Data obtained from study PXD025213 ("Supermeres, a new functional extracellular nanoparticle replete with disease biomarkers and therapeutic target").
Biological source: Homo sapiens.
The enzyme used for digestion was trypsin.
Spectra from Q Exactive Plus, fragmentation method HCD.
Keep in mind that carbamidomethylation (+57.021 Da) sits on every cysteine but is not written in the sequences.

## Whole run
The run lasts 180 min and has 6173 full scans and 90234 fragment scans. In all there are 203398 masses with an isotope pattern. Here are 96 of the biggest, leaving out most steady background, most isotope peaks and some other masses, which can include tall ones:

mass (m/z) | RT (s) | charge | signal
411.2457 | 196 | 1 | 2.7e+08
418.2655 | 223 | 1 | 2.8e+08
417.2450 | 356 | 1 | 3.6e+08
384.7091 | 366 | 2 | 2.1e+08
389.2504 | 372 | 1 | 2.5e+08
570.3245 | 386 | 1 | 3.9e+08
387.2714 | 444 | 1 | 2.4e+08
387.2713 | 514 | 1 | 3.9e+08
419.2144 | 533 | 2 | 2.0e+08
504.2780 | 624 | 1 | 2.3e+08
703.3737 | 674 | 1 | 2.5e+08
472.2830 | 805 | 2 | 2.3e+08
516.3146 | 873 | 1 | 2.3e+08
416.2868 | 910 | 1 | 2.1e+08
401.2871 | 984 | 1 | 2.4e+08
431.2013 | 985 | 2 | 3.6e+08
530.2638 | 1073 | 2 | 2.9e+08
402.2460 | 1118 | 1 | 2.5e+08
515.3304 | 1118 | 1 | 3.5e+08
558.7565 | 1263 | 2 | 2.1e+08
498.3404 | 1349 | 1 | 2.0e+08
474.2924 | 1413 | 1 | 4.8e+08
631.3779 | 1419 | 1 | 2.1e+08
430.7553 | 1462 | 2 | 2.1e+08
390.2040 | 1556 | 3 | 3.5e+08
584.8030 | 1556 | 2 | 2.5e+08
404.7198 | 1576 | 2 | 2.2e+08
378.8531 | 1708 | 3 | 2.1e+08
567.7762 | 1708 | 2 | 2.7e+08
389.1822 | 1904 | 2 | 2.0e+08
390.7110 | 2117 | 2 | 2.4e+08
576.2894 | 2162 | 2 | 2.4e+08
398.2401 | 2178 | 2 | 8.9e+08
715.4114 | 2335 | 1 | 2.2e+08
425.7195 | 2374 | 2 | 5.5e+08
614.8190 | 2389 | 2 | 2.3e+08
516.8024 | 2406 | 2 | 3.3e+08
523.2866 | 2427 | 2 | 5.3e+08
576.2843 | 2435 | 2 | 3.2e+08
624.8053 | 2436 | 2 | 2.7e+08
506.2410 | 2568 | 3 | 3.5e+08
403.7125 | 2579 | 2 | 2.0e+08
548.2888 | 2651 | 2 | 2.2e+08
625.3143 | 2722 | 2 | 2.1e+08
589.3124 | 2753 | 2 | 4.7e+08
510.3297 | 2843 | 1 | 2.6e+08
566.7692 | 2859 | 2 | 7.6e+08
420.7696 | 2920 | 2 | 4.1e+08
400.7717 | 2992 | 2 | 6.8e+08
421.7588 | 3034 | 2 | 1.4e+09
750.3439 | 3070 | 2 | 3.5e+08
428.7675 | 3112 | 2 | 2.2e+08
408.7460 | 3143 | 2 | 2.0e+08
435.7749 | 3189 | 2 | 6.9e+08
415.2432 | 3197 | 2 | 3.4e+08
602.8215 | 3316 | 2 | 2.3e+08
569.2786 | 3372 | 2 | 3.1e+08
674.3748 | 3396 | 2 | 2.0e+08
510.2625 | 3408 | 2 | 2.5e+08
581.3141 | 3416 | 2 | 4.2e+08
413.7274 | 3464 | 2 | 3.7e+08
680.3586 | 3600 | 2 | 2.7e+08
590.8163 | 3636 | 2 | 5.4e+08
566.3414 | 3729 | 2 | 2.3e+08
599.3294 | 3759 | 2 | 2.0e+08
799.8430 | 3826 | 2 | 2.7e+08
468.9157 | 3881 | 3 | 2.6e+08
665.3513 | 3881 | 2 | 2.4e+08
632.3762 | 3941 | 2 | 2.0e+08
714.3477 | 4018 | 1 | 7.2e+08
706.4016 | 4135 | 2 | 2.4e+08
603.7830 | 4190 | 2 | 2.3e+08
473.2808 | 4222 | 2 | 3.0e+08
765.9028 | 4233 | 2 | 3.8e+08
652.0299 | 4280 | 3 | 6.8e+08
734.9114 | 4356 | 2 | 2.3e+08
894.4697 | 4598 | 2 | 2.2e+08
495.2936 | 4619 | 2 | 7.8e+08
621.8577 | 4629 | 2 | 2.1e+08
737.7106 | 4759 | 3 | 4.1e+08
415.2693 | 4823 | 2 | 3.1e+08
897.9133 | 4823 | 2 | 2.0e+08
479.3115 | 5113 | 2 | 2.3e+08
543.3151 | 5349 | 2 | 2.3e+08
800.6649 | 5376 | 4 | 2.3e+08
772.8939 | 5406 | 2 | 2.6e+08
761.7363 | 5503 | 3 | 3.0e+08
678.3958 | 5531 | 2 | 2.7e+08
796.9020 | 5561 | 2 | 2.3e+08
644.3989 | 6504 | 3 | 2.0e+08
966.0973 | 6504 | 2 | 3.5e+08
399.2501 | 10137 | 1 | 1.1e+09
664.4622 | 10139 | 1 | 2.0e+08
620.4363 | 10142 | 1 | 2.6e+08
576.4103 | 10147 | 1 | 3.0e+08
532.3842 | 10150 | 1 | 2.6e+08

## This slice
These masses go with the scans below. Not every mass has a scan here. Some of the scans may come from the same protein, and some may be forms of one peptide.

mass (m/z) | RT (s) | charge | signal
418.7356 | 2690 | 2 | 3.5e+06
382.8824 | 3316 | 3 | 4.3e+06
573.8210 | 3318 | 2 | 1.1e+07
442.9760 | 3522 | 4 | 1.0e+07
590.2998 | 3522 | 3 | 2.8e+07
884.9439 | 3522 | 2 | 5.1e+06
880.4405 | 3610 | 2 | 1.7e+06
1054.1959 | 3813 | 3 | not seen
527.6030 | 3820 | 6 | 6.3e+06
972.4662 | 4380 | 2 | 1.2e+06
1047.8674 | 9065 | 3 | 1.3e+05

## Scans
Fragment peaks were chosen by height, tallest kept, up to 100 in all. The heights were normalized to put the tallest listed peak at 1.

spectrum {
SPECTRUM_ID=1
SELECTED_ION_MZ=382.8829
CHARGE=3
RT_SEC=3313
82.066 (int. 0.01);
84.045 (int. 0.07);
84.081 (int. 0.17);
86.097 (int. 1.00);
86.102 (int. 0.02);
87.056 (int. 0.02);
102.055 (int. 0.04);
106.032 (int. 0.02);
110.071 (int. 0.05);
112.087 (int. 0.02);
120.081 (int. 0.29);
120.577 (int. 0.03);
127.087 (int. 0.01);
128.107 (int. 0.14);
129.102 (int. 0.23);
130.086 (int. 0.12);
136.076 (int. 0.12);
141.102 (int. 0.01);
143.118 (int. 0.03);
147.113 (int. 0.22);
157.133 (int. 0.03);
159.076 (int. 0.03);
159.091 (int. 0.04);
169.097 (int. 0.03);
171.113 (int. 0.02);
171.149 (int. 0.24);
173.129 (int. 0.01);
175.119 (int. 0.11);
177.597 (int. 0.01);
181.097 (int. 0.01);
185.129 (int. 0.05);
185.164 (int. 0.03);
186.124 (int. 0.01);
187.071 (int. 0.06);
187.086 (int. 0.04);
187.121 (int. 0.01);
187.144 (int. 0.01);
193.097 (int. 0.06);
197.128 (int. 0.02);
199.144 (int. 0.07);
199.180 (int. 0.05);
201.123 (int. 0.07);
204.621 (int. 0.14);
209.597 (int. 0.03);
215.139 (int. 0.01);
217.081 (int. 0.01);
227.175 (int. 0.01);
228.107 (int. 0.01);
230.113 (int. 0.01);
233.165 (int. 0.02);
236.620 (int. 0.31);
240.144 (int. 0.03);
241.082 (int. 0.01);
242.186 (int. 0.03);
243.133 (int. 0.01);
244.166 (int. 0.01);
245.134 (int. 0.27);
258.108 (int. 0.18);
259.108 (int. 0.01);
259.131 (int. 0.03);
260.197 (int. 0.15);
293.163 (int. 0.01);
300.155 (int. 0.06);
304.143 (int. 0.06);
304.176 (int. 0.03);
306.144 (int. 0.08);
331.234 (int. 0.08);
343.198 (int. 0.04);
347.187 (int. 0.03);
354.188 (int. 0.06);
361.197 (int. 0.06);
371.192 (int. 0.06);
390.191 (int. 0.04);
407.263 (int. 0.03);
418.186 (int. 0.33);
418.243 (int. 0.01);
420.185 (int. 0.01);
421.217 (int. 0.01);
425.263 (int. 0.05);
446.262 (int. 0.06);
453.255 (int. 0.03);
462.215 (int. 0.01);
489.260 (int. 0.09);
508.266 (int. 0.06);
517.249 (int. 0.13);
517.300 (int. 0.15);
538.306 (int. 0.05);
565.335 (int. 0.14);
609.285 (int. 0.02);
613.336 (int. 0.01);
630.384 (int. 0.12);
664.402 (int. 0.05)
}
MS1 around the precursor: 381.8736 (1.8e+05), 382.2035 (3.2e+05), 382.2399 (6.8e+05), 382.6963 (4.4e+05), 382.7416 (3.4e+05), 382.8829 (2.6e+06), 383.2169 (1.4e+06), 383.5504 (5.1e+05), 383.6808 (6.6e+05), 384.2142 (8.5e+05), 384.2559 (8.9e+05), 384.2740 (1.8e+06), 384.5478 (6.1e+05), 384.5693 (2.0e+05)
Best match: RM[+15.9949]NVLADALK
Confidence: 99%
Not ruled out: none close
From: Small ribosomal subunit protein uS8 (RPS15A, P62244)
Peak assignments: imm. L/I = 86.097 | b3 = 418.186 | y1-H2O = 129.102 | y1 = 147.113 | internal ADA = 258.108 | imm. K-NH3 = 84.081 | y5 = 517.300 | y2 = 260.197 | y1-NH3 = 130.086 | y6 = 630.384 | y3 = 331.234 | b2 = 304.143 | b3-CH4SO = 354.188 | y4 = 446.262 | internal LAD = 300.155 | internal LADA = 371.192 | a3 = 390.191 | b3²⁺ = 209.597 | b2-CH4SO = 240.144 | b4²⁺ = 259.131 | b4-CH4SO = 453.255 | y2-H2O = 242.186 | imm. N = 87.056 | imm. R-NH3 = 112.087

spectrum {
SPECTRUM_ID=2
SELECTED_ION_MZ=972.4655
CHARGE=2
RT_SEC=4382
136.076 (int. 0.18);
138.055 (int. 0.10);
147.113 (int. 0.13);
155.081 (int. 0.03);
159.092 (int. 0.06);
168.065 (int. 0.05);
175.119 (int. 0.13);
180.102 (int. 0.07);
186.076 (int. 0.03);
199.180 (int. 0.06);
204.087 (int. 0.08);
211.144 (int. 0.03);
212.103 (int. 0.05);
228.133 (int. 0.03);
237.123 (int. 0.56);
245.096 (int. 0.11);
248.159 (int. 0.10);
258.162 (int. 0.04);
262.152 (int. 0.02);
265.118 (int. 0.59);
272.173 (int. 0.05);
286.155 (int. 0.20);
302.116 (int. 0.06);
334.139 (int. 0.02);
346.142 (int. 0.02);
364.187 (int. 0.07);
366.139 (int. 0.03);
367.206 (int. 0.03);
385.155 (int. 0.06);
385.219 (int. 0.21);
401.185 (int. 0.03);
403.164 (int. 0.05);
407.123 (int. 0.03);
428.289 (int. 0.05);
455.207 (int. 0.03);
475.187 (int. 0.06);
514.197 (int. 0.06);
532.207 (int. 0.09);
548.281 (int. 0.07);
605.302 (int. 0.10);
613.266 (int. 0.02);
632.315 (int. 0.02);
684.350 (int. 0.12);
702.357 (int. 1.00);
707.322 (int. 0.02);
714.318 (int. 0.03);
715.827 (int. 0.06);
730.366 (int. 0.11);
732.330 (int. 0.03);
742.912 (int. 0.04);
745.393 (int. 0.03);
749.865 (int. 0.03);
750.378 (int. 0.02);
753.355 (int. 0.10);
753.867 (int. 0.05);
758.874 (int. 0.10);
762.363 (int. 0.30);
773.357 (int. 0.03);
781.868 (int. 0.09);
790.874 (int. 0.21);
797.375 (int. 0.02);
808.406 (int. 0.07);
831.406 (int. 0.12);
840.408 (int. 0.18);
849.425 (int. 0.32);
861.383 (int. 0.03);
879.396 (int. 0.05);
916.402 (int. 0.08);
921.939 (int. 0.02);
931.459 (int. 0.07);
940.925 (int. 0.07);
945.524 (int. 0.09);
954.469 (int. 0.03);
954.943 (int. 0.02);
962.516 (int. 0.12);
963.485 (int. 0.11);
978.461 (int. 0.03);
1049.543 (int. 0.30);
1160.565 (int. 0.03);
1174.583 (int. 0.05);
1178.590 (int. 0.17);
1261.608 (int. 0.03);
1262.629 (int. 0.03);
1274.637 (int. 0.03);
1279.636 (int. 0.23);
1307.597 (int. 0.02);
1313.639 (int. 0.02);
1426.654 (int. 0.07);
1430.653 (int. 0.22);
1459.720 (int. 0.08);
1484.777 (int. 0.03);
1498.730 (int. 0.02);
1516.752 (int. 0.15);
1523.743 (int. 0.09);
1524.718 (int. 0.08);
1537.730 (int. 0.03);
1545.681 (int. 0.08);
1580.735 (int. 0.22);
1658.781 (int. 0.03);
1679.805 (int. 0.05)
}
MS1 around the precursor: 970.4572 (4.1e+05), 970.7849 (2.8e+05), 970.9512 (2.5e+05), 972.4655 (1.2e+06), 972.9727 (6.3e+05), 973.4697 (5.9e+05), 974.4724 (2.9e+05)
Best match: TYVGPM[+15.9949]TESLFPGYHTK
Confidence: 99%
Not ruled out: none close
From: Multifunctional procollagen lysine hydroxylase and glycosyltransferase LH3 (PLOD3, O60568)
Peak assignments: y6 = 702.357 | b2 = 265.118 | a2 = 237.123 | y7 = 849.425 | y13²⁺ = 762.363 | y9 = 1049.543 | y11 = 1279.636 | y14 = 1580.735 | y3 = 385.219 | y14²⁺ = 790.874 | imm. Y = 136.076 | y15²⁺ = 840.408 | y10 = 1178.590 | y1 = 147.113 | y6-H2O = 684.350 | y7-H2O = 831.406 | y8 = 962.516 | internal PM[+15.9949] = 245.096 | y13-CH4SO²⁺ = 730.366 | y14-CH4SO²⁺ = 758.874 | y2 = 248.159 | y13-H2O²⁺ = 753.355 | y5 = 605.302 | y14-H2O²⁺ = 781.868 | y13-CH4SO = 1459.720 | b3 = 364.187 | y12 = 1426.654 | y15-CH4SO²⁺ = 808.406 | y4 = 548.281 | internal PM[+15.9949]TE = 475.187 | internal GPM[+15.9949] = 302.116 | y15 = 1679.805 | internal GPM[+15.9949]T = 403.164 | internal VGPM[+15.9949] = 401.185 | y3-H2O = 367.206 | internal GP = 155.081 | y11-H2O = 1261.608 | internal PGYH = 455.207 | y10-H2O = 1160.565 | y16²⁺ = 921.939 | internal PM[+15.9949]T = 346.142

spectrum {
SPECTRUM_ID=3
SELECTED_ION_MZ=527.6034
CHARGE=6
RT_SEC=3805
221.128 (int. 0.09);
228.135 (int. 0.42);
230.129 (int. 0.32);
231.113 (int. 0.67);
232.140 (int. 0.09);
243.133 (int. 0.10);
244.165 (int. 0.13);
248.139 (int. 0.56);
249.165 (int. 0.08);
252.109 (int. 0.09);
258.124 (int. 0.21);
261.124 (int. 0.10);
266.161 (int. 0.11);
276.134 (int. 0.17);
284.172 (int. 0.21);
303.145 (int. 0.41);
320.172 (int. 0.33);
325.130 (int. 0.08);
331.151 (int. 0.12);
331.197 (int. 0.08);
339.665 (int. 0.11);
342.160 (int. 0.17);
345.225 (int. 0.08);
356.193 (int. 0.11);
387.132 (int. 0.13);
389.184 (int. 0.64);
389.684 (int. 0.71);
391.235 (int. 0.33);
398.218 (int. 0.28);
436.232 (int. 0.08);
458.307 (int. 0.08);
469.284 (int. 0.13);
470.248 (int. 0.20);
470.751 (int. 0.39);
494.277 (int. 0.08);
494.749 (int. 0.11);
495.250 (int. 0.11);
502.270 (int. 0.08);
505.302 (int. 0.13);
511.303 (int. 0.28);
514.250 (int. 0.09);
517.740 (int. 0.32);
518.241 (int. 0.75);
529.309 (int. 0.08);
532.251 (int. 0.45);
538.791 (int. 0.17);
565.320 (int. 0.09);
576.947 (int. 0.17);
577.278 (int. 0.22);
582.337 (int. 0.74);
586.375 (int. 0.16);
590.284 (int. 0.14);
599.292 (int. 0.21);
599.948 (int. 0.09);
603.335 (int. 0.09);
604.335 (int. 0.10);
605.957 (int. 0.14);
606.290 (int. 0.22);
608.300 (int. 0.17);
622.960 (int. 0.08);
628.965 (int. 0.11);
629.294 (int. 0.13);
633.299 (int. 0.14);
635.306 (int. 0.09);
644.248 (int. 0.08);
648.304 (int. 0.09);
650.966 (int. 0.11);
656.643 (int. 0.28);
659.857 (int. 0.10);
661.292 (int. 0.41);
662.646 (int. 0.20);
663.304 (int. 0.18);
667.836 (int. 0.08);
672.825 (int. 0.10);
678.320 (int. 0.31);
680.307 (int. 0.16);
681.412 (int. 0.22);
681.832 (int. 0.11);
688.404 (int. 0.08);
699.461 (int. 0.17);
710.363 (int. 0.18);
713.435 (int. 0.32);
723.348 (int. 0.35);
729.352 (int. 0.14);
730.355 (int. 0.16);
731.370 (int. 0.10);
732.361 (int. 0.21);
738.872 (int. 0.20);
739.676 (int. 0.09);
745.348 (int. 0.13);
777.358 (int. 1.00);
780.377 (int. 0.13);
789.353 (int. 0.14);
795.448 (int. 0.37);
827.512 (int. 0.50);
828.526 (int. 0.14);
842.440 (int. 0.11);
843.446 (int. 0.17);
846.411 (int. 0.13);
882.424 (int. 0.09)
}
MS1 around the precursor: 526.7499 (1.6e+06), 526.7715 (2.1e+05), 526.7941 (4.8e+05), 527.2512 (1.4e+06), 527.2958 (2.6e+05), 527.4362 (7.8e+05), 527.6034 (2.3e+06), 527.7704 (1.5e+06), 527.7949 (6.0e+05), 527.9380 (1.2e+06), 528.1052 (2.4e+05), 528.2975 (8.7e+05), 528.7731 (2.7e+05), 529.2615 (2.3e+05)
Best match: YRPDEQPSLRPHHDSSTFTLNVALNHK isolated at M+1
Confidence: 98%
Not ruled out: none close
From: Multifunctional procollagen lysine hydroxylase and glycosyltransferase LH3 (PLOD3, O60568)
Peak assignments: y5 = 582.337 | b4 = 532.251 | b5 = 661.292 | b2-NH3 = 303.145 | y7 = 795.448 | b2 = 320.172 | y3 = 398.218 | y4 = 511.303 | b14³⁺ 13C = 577.278 | y6 = 681.412 | b15³⁺ 13C = 606.290 | y2 = 284.172 | b12²⁺ = 738.872 | b14³⁺ = 576.947 | b12-NH3²⁺ = 730.355 | b15³⁺ = 605.957 | a5 = 633.299 | b6 = 789.353 | b5²⁺ = 331.151 | y2-H2O = 266.161 | y4-NH3 = 494.277 | internal ALNH = 436.232

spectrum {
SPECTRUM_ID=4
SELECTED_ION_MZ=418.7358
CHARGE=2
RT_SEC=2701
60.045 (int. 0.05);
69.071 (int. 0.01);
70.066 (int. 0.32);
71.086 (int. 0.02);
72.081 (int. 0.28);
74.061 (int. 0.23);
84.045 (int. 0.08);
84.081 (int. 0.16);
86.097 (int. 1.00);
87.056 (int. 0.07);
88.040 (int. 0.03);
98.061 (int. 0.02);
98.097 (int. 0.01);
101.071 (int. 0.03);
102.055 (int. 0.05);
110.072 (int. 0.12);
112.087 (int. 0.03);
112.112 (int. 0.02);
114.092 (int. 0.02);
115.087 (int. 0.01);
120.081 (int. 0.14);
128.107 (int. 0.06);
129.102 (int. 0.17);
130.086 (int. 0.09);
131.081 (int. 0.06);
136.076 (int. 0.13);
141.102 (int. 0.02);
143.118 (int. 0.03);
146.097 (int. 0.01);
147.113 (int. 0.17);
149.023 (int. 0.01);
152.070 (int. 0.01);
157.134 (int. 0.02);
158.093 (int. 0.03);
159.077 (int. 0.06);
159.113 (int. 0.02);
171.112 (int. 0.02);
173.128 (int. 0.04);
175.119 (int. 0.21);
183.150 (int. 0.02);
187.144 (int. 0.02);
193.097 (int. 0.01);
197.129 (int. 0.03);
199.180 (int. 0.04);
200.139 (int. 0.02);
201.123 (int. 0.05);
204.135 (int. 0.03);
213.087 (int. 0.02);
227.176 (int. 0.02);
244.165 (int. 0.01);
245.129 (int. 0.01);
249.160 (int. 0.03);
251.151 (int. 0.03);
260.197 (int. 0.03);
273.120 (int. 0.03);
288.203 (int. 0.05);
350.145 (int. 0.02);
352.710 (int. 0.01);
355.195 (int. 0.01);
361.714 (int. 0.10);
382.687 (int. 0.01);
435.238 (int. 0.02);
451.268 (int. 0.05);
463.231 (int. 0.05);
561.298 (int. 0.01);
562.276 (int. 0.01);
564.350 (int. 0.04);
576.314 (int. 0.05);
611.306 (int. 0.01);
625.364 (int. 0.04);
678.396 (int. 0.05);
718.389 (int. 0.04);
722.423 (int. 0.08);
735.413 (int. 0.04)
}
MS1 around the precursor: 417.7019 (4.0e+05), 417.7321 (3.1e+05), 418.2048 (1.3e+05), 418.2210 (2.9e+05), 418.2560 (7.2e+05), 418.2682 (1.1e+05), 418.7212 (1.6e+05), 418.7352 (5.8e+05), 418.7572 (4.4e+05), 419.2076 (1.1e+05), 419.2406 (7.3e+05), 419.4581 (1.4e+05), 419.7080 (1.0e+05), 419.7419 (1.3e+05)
Best match: TGNLYLR
Confidence: 99%
Not ruled out: none close
From: Gamma-interferon-inducible lysosomal thiol reductase (IFI30, P13284)
Peak assignments: imm. L/I = 86.097 | a1 = 74.061 | y1 = 175.119 | imm. Y = 136.076 | imm. N = 87.056 | a2 = 131.081 | b2 = 159.077 | y3 = 451.268 | y5 = 678.396 | y2 = 288.203 | y6 = 735.413 | y4 = 564.350 | y6-NH3 = 718.389 | b3 = 273.120 | imm. R-NH3 = 112.087 | y1-NH3 = 158.093
Another precursor seems to contribute: LPDHLIK, 2+, precursor 418.26. Ions: y1 = 147.113 | y2 = 260.197 | b4 = 463.231 | b5 = 576.314 | y5 = 625.364 | y6 = 722.423

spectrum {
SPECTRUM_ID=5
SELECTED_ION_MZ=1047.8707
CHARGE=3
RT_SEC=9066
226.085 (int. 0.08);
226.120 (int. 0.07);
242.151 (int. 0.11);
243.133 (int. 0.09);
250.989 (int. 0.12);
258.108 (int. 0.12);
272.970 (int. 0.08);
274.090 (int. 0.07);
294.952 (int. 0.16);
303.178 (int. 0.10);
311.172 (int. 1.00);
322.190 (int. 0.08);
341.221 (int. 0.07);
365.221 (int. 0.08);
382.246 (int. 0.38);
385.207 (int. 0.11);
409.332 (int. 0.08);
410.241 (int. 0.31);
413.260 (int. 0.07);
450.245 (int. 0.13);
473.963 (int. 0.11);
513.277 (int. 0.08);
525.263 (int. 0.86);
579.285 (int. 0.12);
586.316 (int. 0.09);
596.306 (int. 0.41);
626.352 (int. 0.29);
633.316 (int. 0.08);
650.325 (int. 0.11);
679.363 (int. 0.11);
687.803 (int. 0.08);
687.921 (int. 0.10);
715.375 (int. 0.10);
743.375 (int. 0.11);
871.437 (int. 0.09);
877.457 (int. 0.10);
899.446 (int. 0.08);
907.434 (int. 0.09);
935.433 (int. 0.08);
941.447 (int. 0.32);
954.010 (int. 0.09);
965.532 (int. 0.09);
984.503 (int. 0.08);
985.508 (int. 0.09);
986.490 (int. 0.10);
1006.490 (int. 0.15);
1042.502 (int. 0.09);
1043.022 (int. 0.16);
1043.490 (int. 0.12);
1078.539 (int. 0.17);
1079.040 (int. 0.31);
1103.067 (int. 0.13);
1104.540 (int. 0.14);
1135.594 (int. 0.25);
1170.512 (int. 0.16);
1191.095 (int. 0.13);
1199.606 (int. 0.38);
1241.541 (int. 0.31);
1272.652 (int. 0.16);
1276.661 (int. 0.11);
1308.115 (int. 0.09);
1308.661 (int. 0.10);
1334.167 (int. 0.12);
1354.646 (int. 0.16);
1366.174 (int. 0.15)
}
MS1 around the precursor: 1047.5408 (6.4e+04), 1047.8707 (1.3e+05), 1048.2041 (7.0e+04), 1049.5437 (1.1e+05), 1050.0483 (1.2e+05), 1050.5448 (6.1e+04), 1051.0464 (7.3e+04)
Best match: LAEALQPELPLELGEAILAEEFDAEFQR
Confidence: 90%
Not ruled out: none close
From: Protein adenylyltransferase SelO, mitochondrial (SELENOO, Q9BVL4)
Peak assignments: y10 = 1241.541 | b6 = 626.352 | y9 = 1170.512 | y11 = 1354.646 | y3 = 450.245 | y4 = 579.285 | y5 = 650.325 | b4 = 385.207 | y2 = 303.178 | b9 = 965.532

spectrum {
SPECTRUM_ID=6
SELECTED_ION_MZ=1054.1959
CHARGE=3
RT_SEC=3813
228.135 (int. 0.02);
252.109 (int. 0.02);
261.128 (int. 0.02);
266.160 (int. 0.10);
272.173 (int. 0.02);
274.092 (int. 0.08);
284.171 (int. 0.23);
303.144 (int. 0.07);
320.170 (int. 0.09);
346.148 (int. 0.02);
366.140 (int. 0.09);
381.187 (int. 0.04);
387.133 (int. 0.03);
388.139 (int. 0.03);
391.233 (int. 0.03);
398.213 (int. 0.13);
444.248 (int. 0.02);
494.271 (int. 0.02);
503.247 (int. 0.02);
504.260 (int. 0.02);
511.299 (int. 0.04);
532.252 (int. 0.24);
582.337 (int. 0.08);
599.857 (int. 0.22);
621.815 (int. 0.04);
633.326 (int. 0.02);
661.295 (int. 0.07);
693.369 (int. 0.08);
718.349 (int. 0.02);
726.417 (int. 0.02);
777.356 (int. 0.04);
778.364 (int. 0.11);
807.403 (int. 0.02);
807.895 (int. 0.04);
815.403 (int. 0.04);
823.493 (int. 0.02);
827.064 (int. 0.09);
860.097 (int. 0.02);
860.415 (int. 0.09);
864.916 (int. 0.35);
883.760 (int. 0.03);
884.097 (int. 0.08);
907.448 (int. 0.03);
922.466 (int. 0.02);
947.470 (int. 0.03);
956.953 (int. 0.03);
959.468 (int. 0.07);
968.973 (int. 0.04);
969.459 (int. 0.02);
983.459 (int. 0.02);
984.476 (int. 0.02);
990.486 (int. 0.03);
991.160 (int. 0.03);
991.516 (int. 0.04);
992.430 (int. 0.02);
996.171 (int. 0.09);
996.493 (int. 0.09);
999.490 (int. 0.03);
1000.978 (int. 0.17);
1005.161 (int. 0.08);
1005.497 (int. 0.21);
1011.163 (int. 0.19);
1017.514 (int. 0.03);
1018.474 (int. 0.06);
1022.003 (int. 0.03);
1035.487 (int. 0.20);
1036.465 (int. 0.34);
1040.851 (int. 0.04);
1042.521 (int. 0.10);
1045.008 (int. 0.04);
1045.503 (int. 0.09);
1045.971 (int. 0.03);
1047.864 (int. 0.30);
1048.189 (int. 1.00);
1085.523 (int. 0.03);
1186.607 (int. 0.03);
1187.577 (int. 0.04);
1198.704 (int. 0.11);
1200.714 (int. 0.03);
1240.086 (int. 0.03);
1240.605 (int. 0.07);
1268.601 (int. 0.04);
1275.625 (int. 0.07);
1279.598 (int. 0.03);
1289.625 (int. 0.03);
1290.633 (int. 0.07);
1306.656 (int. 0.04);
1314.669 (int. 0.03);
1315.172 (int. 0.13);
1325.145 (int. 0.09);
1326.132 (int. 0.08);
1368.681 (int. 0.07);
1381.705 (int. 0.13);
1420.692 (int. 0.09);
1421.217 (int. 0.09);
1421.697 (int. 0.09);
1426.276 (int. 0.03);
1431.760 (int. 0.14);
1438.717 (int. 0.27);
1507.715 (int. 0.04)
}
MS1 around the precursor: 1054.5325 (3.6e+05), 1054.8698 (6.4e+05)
Best match: YRPDEQPSLRPHHDSSTFTLNVALNHK isolated at M+1
Confidence: 90%
Not ruled out: none close
From: Multifunctional procollagen lysine hydroxylase and glycosyltransferase LH3 (PLOD3, O60568)
Peak assignments: precursor-NH3³⁺ = 1048.189 | b14²⁺ = 864.916 | precursor-H2O³⁺ = 1047.864 | b25²⁺ = 1438.717 | b4 = 532.252 | y2 = 284.171 | y13 = 1431.760 | b24²⁺ = 1381.705 | y3 = 398.213 | y23²⁺ 13C = 1315.172 | y2-H2O = 266.160 | b23²⁺ = 1325.145 | y25²⁺ = 1420.692 | b2 = 320.170 | y5 = 582.337 | b5 = 661.295 | b2-NH3 = 303.144 | y4 = 511.299 | b10²⁺ = 621.815 | y3-NH3 = 381.187 | y23²⁺ = 1314.669 | b22²⁺ = 1289.625 | b21²⁺ = 1240.086 | y25³⁺ = 947.470 | internal NH = 252.109 | a4 = 504.260 | y4-NH3 = 494.271 | b13²⁺ = 807.403 | internal LN = 228.135

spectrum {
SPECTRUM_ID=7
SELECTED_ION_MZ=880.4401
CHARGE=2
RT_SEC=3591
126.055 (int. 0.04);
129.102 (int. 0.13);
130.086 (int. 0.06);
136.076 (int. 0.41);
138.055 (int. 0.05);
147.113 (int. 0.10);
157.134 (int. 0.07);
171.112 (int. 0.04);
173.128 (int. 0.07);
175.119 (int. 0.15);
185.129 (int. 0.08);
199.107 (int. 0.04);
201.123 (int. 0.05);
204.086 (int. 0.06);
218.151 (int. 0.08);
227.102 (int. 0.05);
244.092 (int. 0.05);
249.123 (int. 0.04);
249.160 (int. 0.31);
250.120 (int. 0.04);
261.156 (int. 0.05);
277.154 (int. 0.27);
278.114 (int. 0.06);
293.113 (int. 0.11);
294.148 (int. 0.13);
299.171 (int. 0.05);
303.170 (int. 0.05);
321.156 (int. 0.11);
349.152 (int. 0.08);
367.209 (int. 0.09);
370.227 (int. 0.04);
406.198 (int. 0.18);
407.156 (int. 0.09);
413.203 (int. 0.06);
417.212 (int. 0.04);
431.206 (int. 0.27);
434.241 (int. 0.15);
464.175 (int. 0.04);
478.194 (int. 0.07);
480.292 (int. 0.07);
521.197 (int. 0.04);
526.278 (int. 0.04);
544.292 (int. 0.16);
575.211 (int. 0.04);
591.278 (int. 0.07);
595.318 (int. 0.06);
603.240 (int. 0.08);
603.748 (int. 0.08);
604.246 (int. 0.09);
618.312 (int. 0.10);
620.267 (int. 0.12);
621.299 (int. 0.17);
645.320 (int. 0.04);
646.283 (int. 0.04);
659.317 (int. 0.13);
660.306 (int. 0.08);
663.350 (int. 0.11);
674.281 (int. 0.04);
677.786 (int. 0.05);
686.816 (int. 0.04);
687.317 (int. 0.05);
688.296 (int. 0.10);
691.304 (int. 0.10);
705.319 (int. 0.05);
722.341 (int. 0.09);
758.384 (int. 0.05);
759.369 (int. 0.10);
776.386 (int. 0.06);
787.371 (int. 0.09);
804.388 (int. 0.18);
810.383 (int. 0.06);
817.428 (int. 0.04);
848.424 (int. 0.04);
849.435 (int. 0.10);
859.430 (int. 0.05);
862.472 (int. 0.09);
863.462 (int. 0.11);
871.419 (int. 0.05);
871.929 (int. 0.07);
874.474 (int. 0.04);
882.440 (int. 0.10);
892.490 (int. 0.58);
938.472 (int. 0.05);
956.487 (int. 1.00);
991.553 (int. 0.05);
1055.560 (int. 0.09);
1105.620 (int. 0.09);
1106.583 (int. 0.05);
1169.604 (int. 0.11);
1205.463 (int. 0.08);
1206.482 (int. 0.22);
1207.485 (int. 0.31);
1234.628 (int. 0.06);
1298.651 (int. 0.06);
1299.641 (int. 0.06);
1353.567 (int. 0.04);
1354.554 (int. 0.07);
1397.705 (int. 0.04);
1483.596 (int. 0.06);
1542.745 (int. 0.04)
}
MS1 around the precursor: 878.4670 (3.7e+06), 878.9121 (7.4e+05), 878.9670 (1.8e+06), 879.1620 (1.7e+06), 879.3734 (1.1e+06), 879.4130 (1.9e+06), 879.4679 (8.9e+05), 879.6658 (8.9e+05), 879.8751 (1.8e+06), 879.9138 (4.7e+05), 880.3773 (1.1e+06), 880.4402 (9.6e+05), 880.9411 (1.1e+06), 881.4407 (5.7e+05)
Best match: LAGGYENVPTVDIHM[+15.9949]K
Confidence: 99%
Not ruled out: none close
From: Multifunctional procollagen lysine hydroxylase and glycosyltransferase LH3 (PLOD3, O60568)
Peak assignments: y8 = 956.487 | y8-CH4SO = 892.490 | imm. Y = 136.076 | y3 = 431.206 | b8 = 804.388 | y4 = 544.292 | y1-H2O = 129.102 | y2 = 294.148 | y5 = 659.317 | y10 = 1169.604 | internal PTVDIH = 663.350 | b7-NH3 = 688.296 | y1 = 147.113 | b8-NH3 = 787.371 | y3-CH4SO = 367.209 | y12-H2O²⁺ = 722.341 | internal YEN = 407.156 | y9 = 1055.560 | b2 = 185.129 | internal AGGY = 349.152 | a2 = 157.134 | b6 = 591.278 | precursor-NH3²⁺ = 871.929 | y4-CH4SO = 480.292 | internal GGY = 278.114 | internal PTVD = 413.203 | y1-NH3 = 130.086 | y11 = 1298.651 | y5-CH4SO = 595.318 | b7 = 705.319 | b7-H2O = 687.317 | b4 = 299.171 | y8-H2O = 938.472 | y9-CH4SO = 991.553 | y6 = 758.384 | y7 = 859.430 | y4-H2O = 526.278 | y12-CH4SO = 1397.705 | internal GYEN = 464.175

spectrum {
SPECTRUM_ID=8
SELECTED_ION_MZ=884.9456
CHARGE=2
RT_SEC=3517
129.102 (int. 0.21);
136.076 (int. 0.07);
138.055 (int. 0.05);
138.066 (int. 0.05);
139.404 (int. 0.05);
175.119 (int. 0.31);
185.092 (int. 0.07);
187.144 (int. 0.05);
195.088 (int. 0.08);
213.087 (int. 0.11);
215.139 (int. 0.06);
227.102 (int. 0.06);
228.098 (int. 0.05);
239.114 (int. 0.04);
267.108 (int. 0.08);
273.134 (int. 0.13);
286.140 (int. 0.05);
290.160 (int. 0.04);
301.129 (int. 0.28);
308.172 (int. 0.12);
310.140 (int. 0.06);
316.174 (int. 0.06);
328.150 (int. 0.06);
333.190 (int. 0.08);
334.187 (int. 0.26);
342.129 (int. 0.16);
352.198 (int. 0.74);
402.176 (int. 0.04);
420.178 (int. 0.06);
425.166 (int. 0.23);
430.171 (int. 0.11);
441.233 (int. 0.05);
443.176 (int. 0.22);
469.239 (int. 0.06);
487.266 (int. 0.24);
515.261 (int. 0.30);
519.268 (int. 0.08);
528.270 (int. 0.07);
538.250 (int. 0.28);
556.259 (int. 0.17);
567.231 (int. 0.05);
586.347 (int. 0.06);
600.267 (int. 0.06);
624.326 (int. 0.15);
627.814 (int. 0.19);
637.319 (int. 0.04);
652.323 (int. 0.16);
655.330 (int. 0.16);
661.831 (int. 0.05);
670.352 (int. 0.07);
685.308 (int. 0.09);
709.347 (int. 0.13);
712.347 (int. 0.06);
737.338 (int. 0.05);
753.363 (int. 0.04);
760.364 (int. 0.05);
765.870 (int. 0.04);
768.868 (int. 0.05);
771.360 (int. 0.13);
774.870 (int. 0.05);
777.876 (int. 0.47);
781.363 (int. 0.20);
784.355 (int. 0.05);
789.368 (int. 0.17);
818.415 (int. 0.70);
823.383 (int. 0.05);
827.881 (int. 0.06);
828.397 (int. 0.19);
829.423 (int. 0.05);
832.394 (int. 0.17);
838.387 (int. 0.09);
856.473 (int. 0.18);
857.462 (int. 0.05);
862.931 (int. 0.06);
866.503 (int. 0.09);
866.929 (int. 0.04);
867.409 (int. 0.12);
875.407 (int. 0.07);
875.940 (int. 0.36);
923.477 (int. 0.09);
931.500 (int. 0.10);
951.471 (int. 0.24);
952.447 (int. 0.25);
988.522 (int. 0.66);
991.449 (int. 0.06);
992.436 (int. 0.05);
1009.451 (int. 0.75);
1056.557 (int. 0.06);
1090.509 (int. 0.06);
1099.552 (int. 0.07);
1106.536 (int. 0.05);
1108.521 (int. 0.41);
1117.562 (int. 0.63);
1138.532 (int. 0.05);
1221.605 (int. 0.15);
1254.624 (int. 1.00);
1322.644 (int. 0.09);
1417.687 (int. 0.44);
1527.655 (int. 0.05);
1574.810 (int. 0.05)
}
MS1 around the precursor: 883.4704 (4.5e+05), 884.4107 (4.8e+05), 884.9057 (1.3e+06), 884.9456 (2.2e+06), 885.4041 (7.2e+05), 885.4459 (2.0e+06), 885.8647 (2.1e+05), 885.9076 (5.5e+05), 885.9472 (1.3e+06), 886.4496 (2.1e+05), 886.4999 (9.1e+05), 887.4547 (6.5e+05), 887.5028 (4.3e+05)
Best match: LTHYHEGLPTTWGTR
Confidence: 99%
Not ruled out: none close
From: Multifunctional procollagen lysine hydroxylase and glycosyltransferase LH3 (PLOD3, O60568)
Peak assignments: y11 = 1254.624 | b3 = 352.198 | y7 = 818.415 | y9 = 988.522 | y10 = 1117.562 | y13²⁺ = 777.876 | y12 = 1417.687 | precursor-H2O²⁺ = 875.940 | y1 = 175.119 | b4 = 515.261 | internal HY = 301.129 | b3-H2O = 334.187 | a4 = 487.266 | b8 = 951.471 | b6 = 781.363 | y11²⁺ = 627.814 | y14²⁺ = 828.397 | b5 = 652.323 | a5 = 624.326 | internal HY-CO = 273.134 | y12²⁺ = 709.347 | internal YHE = 430.171 | y8 = 931.500 | a8 = 923.477 | b7 = 838.387 | y3 = 333.190 | y4 = 519.268 | internal HE = 267.108 | y10-H2O = 1099.552 | imm. Y = 136.076 | b2 = 215.139 | y13-H2O²⁺ = 768.868 | a2 = 187.144 | internal HYHE = 567.231 | internal THY = 402.176 | internal TH = 239.114 | a6 = 753.363

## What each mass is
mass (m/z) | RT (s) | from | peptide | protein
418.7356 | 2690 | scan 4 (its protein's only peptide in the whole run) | TGNLYLR | IFI30 (rests on one peptide)
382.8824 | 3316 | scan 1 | RM[+15.9949]NVLADALK | RPS15A
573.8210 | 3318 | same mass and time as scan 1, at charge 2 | RM[+15.9949]NVLADALK | RPS15A
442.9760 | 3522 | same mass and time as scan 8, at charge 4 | LTHYHEGLPTTWGTR | PLOD3
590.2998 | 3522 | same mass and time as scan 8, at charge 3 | LTHYHEGLPTTWGTR | PLOD3
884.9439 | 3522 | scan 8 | LTHYHEGLPTTWGTR | PLOD3
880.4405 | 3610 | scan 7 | LAGGYENVPTVDIHM[+15.9949]K | PLOD3
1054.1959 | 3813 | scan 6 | YRPDEQPSLRPHHDSSTFTLNVALNHK isolated at M+1 | PLOD3
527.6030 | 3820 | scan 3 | YRPDEQPSLRPHHDSSTFTLNVALNHK isolated at M+1 | PLOD3
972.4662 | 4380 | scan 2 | TYVGPM[+15.9949]TESLFPGYHTK | PLOD3
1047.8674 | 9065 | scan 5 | LAEALQPELPLELGEAILAEEFDAEFQR | SELENOO

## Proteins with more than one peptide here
- Scans 2, 3, 6, 7 and 8: 4 peptides of Multifunctional procollagen lysine hydroxylase and glycosyltransferase LH3 (PLOD3, O60568). These scans cover residues 600-615, 629-645, 656-682 and 715-729 of its 738 residues.